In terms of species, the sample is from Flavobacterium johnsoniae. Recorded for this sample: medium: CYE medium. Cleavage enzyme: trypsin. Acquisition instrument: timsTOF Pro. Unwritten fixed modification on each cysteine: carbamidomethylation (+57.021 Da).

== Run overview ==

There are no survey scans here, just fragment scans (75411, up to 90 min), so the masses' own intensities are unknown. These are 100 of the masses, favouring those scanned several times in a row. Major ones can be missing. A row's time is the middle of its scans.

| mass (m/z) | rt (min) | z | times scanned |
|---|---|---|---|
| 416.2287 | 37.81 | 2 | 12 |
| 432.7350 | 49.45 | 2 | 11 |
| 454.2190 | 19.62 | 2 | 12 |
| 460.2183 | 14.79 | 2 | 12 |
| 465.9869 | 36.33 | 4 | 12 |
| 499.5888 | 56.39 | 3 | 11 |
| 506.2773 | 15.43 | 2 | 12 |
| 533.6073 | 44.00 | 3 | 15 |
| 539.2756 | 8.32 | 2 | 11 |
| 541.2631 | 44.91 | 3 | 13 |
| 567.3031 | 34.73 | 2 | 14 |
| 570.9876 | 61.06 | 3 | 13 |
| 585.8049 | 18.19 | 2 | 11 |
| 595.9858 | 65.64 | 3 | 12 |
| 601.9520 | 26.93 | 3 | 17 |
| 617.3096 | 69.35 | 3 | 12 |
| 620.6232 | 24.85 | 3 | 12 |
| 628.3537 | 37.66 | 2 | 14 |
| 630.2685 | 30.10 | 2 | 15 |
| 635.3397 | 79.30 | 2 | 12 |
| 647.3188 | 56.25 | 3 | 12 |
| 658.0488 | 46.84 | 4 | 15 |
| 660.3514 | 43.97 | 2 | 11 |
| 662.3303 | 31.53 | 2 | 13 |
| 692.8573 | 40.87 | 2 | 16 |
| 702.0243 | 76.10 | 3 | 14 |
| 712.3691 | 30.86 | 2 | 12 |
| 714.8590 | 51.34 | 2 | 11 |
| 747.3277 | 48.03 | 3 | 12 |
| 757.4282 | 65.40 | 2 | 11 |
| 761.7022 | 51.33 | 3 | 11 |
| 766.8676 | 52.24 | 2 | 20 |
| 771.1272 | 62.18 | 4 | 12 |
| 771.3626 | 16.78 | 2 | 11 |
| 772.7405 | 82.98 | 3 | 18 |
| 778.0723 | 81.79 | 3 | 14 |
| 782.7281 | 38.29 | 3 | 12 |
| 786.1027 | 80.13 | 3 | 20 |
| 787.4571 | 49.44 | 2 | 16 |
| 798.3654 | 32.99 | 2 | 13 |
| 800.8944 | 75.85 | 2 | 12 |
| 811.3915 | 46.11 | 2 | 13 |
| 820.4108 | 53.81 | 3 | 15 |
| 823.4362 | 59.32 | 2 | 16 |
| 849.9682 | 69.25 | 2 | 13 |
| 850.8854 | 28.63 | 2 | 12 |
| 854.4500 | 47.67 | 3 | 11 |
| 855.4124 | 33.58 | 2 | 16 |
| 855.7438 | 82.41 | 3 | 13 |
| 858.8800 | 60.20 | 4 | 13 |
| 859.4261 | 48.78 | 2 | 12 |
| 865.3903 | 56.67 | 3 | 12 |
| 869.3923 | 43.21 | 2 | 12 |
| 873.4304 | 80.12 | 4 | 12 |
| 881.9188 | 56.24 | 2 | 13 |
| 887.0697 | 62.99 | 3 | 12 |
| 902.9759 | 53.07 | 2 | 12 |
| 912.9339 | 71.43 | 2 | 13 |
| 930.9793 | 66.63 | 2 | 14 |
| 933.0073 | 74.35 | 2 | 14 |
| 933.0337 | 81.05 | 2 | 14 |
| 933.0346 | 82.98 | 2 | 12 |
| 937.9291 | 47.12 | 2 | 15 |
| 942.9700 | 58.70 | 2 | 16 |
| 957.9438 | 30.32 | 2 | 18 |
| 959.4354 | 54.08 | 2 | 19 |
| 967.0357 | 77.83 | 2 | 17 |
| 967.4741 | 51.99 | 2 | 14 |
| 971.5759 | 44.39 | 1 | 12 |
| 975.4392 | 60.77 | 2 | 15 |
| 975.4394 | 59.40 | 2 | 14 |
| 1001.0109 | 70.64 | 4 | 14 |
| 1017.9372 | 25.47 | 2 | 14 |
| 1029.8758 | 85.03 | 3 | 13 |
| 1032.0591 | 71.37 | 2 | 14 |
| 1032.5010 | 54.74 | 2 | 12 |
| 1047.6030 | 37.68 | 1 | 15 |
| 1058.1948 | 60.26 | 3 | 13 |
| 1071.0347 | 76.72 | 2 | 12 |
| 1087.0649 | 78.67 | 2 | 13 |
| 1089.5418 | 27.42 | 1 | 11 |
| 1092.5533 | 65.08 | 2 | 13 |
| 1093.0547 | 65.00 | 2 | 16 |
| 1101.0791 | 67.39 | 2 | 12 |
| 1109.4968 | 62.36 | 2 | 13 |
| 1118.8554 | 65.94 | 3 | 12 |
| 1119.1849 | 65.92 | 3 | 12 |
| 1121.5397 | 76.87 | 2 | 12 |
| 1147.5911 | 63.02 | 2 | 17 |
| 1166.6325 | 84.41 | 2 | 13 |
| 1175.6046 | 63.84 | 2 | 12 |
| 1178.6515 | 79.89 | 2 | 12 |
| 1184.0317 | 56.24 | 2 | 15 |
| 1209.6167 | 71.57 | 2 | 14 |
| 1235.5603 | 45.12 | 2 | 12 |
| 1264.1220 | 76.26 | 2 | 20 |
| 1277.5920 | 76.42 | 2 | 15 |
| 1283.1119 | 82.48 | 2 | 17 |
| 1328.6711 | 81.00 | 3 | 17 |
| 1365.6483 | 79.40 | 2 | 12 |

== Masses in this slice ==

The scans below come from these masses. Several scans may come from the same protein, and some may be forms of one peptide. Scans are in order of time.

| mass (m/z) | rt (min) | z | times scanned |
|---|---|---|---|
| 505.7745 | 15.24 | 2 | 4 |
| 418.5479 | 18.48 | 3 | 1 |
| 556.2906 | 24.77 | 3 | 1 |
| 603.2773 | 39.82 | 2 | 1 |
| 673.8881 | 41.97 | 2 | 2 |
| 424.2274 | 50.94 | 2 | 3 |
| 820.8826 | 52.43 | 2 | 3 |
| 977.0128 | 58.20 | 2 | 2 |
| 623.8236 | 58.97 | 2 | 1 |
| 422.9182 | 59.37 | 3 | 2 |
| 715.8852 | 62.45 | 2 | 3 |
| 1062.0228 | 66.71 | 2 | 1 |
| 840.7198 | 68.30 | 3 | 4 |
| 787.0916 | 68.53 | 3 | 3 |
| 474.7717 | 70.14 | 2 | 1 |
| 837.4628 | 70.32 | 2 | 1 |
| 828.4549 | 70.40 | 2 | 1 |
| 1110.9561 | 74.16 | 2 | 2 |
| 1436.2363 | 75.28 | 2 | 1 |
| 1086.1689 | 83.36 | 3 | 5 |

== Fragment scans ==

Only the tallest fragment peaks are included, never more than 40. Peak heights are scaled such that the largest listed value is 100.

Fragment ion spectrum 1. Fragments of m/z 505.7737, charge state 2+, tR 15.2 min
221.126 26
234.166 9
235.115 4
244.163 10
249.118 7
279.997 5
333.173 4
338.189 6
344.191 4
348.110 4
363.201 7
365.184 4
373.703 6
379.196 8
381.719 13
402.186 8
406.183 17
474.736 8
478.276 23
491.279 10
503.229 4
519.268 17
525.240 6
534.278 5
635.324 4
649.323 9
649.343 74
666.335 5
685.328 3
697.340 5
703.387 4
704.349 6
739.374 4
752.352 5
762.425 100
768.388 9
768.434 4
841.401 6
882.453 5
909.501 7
Call: TFIGNPHPK
Probability correct: 99%
Not ruled out: nothing close
Protein: TonB-linked outer membrane protein, SusC/RagA family (SAMN05444388_102529, A0A1M5JH18)
Assignments: 244.163 = y2 | 478.276 = y4 | 649.343 = y6 | 762.425 = y7 | 381.719 = y7++ | 909.501 = y8 | 344.191 = b3-H2O | 221.126 = a2 | 406.183 = internal-GNPH

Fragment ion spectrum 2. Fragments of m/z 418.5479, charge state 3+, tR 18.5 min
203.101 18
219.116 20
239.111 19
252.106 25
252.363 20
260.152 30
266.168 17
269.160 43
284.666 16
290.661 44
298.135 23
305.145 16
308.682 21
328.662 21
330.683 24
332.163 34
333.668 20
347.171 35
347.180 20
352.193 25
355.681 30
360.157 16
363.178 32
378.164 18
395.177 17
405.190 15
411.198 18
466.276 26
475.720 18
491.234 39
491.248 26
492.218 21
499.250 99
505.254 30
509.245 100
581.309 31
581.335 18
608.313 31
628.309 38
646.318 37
Call: NHKEVFTEIH
Probability correct: 99%
Not ruled out: nothing close
Protein: Cystathionine gamma-synthase (Fjoh_2131, A5FI08)
Assignments: 269.160 = y2 | 499.250 = y4 | 646.318 = y5 | 252.106 = b2 | 509.245 = b4 | 608.313 = b5 | 628.309 = y5-H2O | 363.178 = b3-NH3 | 491.234 = b4-H2O | 492.218 = b4-NH3 | 360.157 = internal-FTE-H2O | 378.164 = internal-FTE | 491.248 = internal-FTEI

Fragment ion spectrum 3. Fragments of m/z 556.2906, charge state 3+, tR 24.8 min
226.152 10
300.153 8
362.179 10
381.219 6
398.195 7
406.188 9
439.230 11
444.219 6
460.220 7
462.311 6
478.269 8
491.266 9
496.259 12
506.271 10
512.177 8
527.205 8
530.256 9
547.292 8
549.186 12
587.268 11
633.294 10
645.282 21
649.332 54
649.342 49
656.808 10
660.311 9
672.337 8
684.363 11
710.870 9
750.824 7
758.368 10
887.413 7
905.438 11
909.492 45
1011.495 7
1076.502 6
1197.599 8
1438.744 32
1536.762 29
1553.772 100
Call: IDANDKTFIGNPHPK
Probability correct: 99%
Not ruled out: nothing close
Protein: TonB-linked outer membrane protein, SusC/RagA family (SAMN05444388_102529, A0A1M5JH18)
Assignments: 381.219 = y3 | 649.342 = y6 | 909.492 = y8 | 684.363 = y12++ | 1438.744 = y13 | 1553.772 = y14 | 300.153 = b3 | 758.368 = b7 | 905.438 = b8 | 710.870 = y13-H2O++ | 1536.762 = y14-NH3 | 444.219 = b8-H2O++

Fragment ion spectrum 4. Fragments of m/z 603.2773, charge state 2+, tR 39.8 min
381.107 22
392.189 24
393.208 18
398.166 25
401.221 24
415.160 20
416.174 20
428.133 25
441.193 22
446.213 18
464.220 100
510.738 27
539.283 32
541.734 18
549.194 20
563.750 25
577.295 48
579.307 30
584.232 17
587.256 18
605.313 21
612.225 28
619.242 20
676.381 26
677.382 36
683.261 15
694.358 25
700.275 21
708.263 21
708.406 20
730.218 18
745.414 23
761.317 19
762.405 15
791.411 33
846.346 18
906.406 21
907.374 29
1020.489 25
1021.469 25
Call: ANNDDVLDMAK
Probability correct: 99%
Not ruled out: nothing close
Protein: beta-glucosidase (SAMN05444388_11717, A0A1M5VEF9)
Assignments: 464.220 = y4 | 577.295 = y5 | 676.381 = y6 | 791.411 = y7 | 906.406 = y8 | 1020.489 = y9 | 510.738 = y9++ | 415.160 = b4 | 446.213 = y4-H2O | 612.225 = b6-NH3

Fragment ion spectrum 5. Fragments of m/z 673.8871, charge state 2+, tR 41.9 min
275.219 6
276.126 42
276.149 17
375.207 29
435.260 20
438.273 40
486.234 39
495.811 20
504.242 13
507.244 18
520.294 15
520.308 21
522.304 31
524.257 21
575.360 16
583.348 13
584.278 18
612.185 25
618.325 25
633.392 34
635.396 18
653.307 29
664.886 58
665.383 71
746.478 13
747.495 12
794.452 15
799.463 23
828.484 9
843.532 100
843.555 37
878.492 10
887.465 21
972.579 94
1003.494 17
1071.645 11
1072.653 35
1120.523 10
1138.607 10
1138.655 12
Call: unassigned

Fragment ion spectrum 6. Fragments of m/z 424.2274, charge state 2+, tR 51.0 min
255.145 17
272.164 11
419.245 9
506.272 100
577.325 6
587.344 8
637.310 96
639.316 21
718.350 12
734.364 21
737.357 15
Call: LPMSFPR
Probability correct: 99%
Not ruled out: nothing close
Protein: beta-glucosidase (SAMN05444388_11717, A0A1M5VEF9)
Assignments: 419.245 = y3 | 506.272 = y4 | 637.310 = y5 | 734.364 = y6 | 255.145 = y2-NH3

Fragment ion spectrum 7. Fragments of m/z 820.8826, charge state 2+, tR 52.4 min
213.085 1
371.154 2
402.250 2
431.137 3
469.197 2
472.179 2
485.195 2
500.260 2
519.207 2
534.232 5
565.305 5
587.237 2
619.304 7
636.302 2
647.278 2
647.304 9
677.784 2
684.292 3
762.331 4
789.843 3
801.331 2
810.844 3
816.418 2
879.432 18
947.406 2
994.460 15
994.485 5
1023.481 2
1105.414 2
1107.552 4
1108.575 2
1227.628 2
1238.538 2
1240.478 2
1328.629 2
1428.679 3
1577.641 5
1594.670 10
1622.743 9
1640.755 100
Call: YTCIIIDDDEIDR
Probability correct: 75%
Not ruled out: nothing close
Protein: Two component transcriptional regulator, LytTR family (Fjoh_1345, A5FKA0), if the peptide is right
Assignments: 647.304 = y5 | 762.331 = y6 | 879.432 = b7 | 994.460 = b8 | 1238.538 = b10 | 1640.755 = prec

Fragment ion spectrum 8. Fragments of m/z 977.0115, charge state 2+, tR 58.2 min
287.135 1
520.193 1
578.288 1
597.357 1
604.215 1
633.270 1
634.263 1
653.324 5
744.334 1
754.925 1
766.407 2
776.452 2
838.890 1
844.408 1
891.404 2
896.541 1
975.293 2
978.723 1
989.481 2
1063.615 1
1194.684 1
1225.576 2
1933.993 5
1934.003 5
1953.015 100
Call: STSEDLKEVVVIGYGTQK
Probability correct: 90%
Not ruled out: nothing close
Protein: TonB-linked outer membrane protein, SusC/RagA family (SAMN05444388_102529, A0A1M5JH18)
Assignments: 653.324 = y6 | 766.407 = y7 | 1063.615 = y10 | 520.193 = b5 | 633.270 = b6 | 989.481 = b9 | 578.288 = y5-H2O | 744.334 = b7-NH3 | 1953.015 = prec

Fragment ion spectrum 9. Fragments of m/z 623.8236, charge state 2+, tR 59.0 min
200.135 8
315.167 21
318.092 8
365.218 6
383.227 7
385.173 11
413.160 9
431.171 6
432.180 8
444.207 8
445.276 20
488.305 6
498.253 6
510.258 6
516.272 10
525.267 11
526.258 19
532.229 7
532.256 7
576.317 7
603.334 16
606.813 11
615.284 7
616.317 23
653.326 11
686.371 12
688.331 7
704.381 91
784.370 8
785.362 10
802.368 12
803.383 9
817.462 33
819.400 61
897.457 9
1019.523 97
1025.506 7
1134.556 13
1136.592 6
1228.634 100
Call: QVSIDQMLQGK
Probability correct: 99%
Not ruled out: nothing close
Protein: TonB-linked outer membrane protein, SusC/RagA family (SAMN05444388_102529, A0A1M5JH18)
Assignments: 445.276 = y4 | 576.317 = y5 | 704.381 = y6 | 819.400 = y7 | 1019.523 = y9 | 510.258 = y9++ | 315.167 = b3 | 802.368 = b7 | 525.267 = b5-H2O | 526.258 = b5-NH3 | 653.326 = b6-H2O | 784.370 = b7-H2O | 785.362 = b7-NH3 | 897.457 = b8-H2O | 1025.506 = b9-H2O | 200.135 = a2 | 444.207 = internal-SIDQ
Probable co-eluting peptide: LDDSITDVIEK, 2+, precursor 624.32. Ions: 488.305 = y4 | 603.334 = y5 | 817.462 = y7 | 1134.556 = y10

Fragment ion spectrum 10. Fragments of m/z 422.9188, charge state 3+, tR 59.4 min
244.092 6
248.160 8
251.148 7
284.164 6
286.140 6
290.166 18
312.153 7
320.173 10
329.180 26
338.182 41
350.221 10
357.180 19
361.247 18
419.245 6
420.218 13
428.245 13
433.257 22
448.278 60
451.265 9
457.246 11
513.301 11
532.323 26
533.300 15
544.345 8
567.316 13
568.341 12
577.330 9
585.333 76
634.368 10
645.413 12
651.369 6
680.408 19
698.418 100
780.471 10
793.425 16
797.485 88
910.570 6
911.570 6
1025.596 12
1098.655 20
Call: LGADIVIHSLTK
Probability correct: 99%
Not ruled out: nothing close
Protein: Cystathionine gamma-synthase (Fjoh_2131, A5FI08)
Assignments: 248.160 = y2 | 361.247 = y3 | 448.278 = y4 | 585.333 = y5 | 698.418 = y6 | 797.485 = y7 | 910.570 = y8 | 1025.596 = y9 | 513.301 = y9++ | 577.330 = y11++ | 357.180 = b4 | 284.164 = y5-H2O++ | 680.408 = y6-H2O | 329.180 = a4 | 244.092 = internal-GAD | 251.148 = internal-IH | 320.173 = internal-IHS-H2O | 338.182 = internal-IHS | 451.265 = internal-IHSL | 911.570 = y8 iso1

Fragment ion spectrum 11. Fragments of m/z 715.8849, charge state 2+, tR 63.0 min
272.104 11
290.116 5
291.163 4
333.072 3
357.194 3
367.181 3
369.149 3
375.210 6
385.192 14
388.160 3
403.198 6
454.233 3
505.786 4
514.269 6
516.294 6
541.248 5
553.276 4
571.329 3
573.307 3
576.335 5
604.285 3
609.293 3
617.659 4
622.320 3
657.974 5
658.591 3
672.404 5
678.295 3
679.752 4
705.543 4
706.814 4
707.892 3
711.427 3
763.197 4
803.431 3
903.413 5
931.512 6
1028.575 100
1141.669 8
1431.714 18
Call: GMTIPGANISVVGSK
Probability correct: 90%
Not ruled out: nothing close
Protein: TonB-linked outer membrane protein, SusC/RagA family (SAMN05444388_102529, A0A1M5JH18)
Assignments: 291.163 = y3 | 576.335 = y6 | 931.512 = y10 | 1028.575 = y11 | 1141.669 = y12 | 571.329 = y12++ | 290.116 = b3 | 403.198 = b4 | 672.404 = y7-NH3 | 505.786 = y11-H2O++ | 272.104 = b3-H2O | 385.192 = b4-H2O

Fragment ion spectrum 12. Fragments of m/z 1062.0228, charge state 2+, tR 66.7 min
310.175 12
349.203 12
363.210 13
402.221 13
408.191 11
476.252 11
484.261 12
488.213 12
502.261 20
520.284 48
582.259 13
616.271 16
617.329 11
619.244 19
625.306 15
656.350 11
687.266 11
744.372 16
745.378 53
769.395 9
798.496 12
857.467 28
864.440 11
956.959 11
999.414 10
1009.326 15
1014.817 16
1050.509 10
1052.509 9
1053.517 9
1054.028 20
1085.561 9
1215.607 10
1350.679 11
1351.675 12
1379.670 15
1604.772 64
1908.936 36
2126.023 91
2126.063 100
Call: TLFSAPGTSTSSEIPLEEQ(+0.98)K
Probability correct: 30%
Not ruled out: nothing close
Protein: Cystathionine gamma-synthase (Fjoh_2131, A5FI08), if the peptide is right
Assignments: 744.372 = y6 | 857.467 = y7 | 1908.936 = y18 | 520.284 = b5 | 617.329 = b6 | 1050.509 = b11 | 1379.670 = b14 | 502.261 = b5-H2O | 656.350 = b7-H2O | 1351.675 = a14 | 1053.517 = prec-NH3++ | 1054.028 = prec-NH3++ iso1

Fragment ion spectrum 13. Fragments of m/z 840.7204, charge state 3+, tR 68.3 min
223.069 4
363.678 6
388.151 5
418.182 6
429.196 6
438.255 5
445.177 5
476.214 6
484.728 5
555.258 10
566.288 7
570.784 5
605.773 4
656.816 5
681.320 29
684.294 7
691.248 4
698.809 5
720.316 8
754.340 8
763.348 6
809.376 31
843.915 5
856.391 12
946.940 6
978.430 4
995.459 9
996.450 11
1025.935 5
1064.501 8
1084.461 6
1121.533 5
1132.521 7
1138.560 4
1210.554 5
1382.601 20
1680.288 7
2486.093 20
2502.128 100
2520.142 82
Call: QEFSHPELLGN(+0.98)GTNWQDEVYR
Probability correct: 85%
Not ruled out: nothing close
Protein: TonB-linked outer membrane protein, SusC/RagA family (SAMN05444388_102529, A0A1M5JH18)
Assignments: 566.288 = y4 | 681.320 = y5 | 809.376 = y6 | 995.459 = y7 | 555.258 = y8++ | 1210.554 = y9 | 605.773 = y9++ | 1382.601 = y11 | 720.316 = y12++ | 484.728 = b8++ | 1138.560 = b10 | 763.348 = b14++ | 856.391 = b15++ | 978.430 = y7-NH3 | 388.151 = b3-NH3 | 476.214 = b8-NH3++ | 1064.501 = b9-NH3 | 1121.533 = b10-NH3 | 754.340 = b14-H2O++ | 2520.142 = prec

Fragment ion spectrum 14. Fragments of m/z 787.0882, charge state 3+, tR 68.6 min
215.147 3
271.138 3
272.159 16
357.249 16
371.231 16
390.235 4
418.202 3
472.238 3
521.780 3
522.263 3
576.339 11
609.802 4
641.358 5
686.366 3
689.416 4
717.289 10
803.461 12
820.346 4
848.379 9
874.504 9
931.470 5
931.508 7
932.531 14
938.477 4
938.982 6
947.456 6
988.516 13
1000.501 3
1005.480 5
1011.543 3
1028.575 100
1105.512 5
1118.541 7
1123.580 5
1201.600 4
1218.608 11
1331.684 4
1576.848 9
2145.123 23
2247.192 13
Relative to scan 11, the neutral mass is about 928.49 Da heavier. The peaks in common include scan 11's y6, y10 and y11. Shifted by that mass: scan 11's b3 to 1218.608 (b12 here), b4 to 1331.684 (b13 here).
Call: ITGIVSDDKGMTIPGANISVVGSK
Probability correct: 98%
Not ruled out: nothing close
Protein: TonB-linked outer membrane protein, SusC/RagA family (SAMN05444388_102529, A0A1M5JH18)
Assignments: 390.235 = y4 | 576.339 = y6 | 689.416 = y7 | 803.461 = y8 | 874.504 = y9 | 931.508 = y10 | 1028.575 = y11 | 938.477 = y19++ | 2145.123 = y22 | 1123.580 = y23++ | 272.159 = b3 | 686.366 = b7 | 1218.608 = b12 | 609.802 = b12++ | 1331.684 = b13 | 1011.543 = y11-NH3 | 1201.600 = b12-NH3 | 371.231 = internal-TGIV | 938.982 = y19++ iso1

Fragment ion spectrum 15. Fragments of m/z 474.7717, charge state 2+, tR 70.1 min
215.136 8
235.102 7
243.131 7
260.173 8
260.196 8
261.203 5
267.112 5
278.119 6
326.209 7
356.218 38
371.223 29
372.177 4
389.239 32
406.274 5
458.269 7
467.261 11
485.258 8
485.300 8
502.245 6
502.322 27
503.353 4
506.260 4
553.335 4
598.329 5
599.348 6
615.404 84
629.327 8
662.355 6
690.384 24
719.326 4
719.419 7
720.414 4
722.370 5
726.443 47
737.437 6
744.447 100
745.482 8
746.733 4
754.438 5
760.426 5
Call: GFELIELK
Probability correct: 99%
Not ruled out: nothing close
Protein: beta-glucosidase (SAMN05444388_11717, A0A1M5VEF9)
Assignments: 260.196 = y2 | 389.239 = y3 | 502.322 = y4 | 615.404 = y5 | 744.447 = y6 | 371.223 = y3-H2O | 485.300 = y4-NH3 | 726.443 = y6-H2O | 243.131 = internal-EL | 356.218 = internal-ELI | 485.258 = internal-ELIE

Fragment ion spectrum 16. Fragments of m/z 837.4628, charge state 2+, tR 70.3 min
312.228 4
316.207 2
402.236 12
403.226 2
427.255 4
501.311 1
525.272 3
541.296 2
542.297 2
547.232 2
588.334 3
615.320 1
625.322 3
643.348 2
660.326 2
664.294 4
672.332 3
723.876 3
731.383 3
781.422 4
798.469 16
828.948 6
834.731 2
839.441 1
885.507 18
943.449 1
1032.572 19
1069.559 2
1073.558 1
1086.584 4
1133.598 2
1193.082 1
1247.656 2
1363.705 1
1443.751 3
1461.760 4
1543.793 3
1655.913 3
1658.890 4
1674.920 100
Call: LVVDNTFSPLSVSPAK
Probability correct: 99%
Not ruled out: nothing close
Protein: Cystathionine gamma-synthase (Fjoh_2131, A5FI08)
Assignments: 402.236 = y4 | 501.311 = y5 | 588.334 = y6 | 798.469 = y8 | 885.507 = y9 | 1032.572 = y10 | 1247.656 = y12 | 1461.760 = y14 | 731.383 = y14++ | 312.228 = b3 | 427.255 = b4 | 541.296 = b5 | 1086.584 = b10 | 615.320 = y12-H2O++ | 1443.751 = y14-H2O | 1543.793 = y15-NH3 | 625.322 = b6-NH3 | 1069.559 = b10-NH3 | 828.948 = prec-NH3++

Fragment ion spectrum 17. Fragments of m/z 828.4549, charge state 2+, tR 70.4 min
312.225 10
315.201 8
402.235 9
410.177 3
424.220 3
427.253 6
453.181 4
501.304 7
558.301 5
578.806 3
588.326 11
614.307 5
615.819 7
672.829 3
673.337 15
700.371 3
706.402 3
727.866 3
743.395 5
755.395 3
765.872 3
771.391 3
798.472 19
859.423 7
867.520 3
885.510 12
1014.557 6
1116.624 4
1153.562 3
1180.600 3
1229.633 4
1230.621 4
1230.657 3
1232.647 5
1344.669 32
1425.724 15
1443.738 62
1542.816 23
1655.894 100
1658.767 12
Relative to scan 16, this peptide measures about 18.02 Da lighter. The peaks in common include that scan's b3, b4, y4, y5, y6, y8 and y9. Moved by the same mass: scan 16's y12 to 1229.633, y14 to 1443.738.
Call: LVVDNT(-18.01)FSPLSVSPAK
Probability correct: 60%
Not ruled out: LVVDNTFS(-18.01)PLSVSPAK - 10%
The doubt is over which residue is modified.
Protein: Cystathionine gamma-synthase (Fjoh_2131, A5FI08), if the peptide is right
Assignments (top candidate): 315.201 = y3 | 402.235 = y4 | 501.304 = y5 | 588.326 = y6 | 798.472 = y8 | 885.510 = y9 | 558.301 = y11++ | 1229.633 = y12 | 1344.669 = y13 | 672.829 = y13++ | 1443.738 = y14 | 1542.816 = y15 | 312.225 = b3 | 427.253 = b4 | 771.391 = b7 | 1014.557 = y10-H2O | 1425.724 = y14-H2O | 1655.894 = prec

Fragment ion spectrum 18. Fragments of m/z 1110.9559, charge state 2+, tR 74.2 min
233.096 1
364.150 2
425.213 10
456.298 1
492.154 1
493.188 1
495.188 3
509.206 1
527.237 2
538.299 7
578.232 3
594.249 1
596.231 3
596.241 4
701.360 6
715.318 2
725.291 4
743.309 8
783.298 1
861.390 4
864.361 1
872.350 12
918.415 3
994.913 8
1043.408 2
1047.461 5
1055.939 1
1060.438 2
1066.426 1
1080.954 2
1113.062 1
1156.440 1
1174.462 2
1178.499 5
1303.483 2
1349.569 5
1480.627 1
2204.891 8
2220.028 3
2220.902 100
Call: TMFDTFEGNMEGCYLYSR
Probability correct: 99%
Not ruled out: nothing close
Protein: Cystathionine gamma-synthase (Fjoh_2131, A5FI08)
Assignments: 425.213 = y3 | 538.299 = y4 | 701.360 = y5 | 861.390 = y6 | 918.415 = y7 | 1047.461 = y8 | 1178.499 = y9 | 1349.569 = y11 | 994.913 = y16++ | 1060.438 = y17++ | 233.096 = b2 | 495.188 = b4 | 596.241 = b5 | 743.309 = b6 | 872.350 = b7 | 1043.408 = b9 | 1174.462 = b10 | 1303.483 = b11 | 578.232 = b5-H2O | 725.291 = b6-H2O | 1156.440 = b10-H2O | 715.318 = a6 | 2220.902 = prec | 364.150 = internal-FDT

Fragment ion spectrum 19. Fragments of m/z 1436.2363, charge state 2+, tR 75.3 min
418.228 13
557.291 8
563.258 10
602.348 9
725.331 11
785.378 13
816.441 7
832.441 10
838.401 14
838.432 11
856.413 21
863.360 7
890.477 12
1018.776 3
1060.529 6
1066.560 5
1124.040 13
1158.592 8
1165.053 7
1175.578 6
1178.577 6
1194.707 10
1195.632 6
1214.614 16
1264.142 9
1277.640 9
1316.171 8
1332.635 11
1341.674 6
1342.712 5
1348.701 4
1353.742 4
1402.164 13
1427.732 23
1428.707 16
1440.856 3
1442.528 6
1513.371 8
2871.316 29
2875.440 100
Call: DQTVLNNAPLQFGQAVGTGAGETALGDVK
Probability correct: 90%
Not ruled out: nothing close
Protein: TonB-linked outer membrane protein, SusC/RagA family (SAMN05444388_102529, A0A1M5JH18)
Assignments: 418.228 = y4 | 602.348 = y6 | 832.441 = y8 | 1175.578 = y13 | 1214.614 = y25++ | 1264.142 = y26++ | 557.291 = b5 | 785.378 = b7 | 856.413 = b8 | 1066.560 = b10 | 1341.674 = b12 | 838.401 = b8-H2O | 1427.732 = prec-NH3++

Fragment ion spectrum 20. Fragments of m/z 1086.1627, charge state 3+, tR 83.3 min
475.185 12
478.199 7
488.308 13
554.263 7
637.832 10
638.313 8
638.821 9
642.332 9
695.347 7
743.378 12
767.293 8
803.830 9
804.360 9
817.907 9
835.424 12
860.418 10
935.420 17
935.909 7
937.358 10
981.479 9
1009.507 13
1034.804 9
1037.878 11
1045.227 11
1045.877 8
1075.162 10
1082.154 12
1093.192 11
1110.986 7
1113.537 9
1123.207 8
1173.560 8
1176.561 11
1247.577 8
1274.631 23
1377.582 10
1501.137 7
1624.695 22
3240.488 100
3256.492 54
Call: DGFSASGGSGNTAMSPLSMINPNDIESMDILK
Probability correct: 60%
Not ruled out: nothing close
Protein: TonB-linked outer membrane protein, SusC/RagA family (SAMN05444388_102529, A0A1M5JH18), if the peptide is right
Assignments: 488.308 = y4 | 835.424 = y7 | 1274.631 = y11 | 860.418 = y15++ | 478.199 = b5 | 937.358 = b11 | 1624.695 = b18 | 3256.492 = prec

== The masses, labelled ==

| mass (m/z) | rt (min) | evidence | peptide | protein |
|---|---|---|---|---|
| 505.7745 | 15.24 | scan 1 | TFIGNPHPK | TonB-linked outer membrane protein, SusC/RagA family (A0A1M5JH18) |
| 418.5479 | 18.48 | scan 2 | NHKEVFTEIH | Cystathionine gamma-synthase (A5FI08) |
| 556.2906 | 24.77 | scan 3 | IDANDKTFIGNPHPK | TonB-linked outer membrane protein, SusC/RagA family (A0A1M5JH18) |
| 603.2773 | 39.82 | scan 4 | ANNDDVLDMAK | beta-glucosidase (A0A1M5VEF9) |
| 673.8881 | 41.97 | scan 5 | no label | - |
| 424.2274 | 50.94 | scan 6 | LPMSFPR | beta-glucosidase (A0A1M5VEF9) |
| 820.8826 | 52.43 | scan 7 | YTCIIIDDDEIDR (uncertain) | Two component transcriptional regulator, LytTR family (A5FKA0), if the peptide is right |
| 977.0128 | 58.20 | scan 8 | STSEDLKEVVVIGYGTQK | TonB-linked outer membrane protein, SusC/RagA family (A0A1M5JH18) |
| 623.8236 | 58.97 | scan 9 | QVSIDQMLQGK | TonB-linked outer membrane protein, SusC/RagA family (A0A1M5JH18) |
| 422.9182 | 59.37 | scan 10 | LGADIVIHSLTK | Cystathionine gamma-synthase (A5FI08) |
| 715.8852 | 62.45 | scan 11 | GMTIPGANISVVGSK | TonB-linked outer membrane protein, SusC/RagA family (A0A1M5JH18) |
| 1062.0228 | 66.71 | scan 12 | TLFSAPGTSTSSEIPLEEQ(+0.98)K (only a guess) | Cystathionine gamma-synthase (A5FI08), if the peptide is right |
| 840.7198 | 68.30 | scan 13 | QEFSHPELLGN(+0.98)GTNWQDEVYR | TonB-linked outer membrane protein, SusC/RagA family (A0A1M5JH18) |
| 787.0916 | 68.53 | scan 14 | ITGIVSDDKGMTIPGANISVVGSK | TonB-linked outer membrane protein, SusC/RagA family (A0A1M5JH18) |
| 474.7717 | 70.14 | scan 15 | GFELIELK | beta-glucosidase (A0A1M5VEF9) |
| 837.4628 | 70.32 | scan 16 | LVVDNTFSPLSVSPAK | Cystathionine gamma-synthase (A5FI08) |
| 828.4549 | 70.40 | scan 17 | LVVDNT(-18.01)FSPLSVSPAK (uncertain) | Cystathionine gamma-synthase (A5FI08), if the peptide is right |
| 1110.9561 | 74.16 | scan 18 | TMFDTFEGNMEGCYLYSR | Cystathionine gamma-synthase (A5FI08) |
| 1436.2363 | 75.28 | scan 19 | DQTVLNNAPLQFGQAVGTGAGETALGDVK | TonB-linked outer membrane protein, SusC/RagA family (A0A1M5JH18) |
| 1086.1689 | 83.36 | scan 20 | DGFSASGGSGNTAMSPLSMINPNDIESMDILK (uncertain) | TonB-linked outer membrane protein, SusC/RagA family (A0A1M5JH18), if the peptide is right |

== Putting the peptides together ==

- Scans 1, 3, 8, 9, 11, 13, 14 and 19: 8 peptides of TonB-linked outer membrane protein, SusC/RagA family (SAMN05444388_102529, A0A1M5JH18). These scans cover residues 33-56, 103-120, 141-151, 313-333, 842-870 and 880-894 of its 1059 residues. Scan 20 may belong here too.
- Scans 2, 10, 16 and 18: 4 peptides of Cystathionine gamma-synthase (Fjoh_2131, A5FI08). These scans cover residues 39-56, 178-205 and 405-414 of its 414 residues. Scans 12 and 17 may belong here too.
- Scans 4, 6 and 15: 3 peptides of beta-glucosidase (SAMN05444388_11717, A0A1M5VEF9). These scans cover residues 385-395, 590-596 and 701-708 of its 759 residues.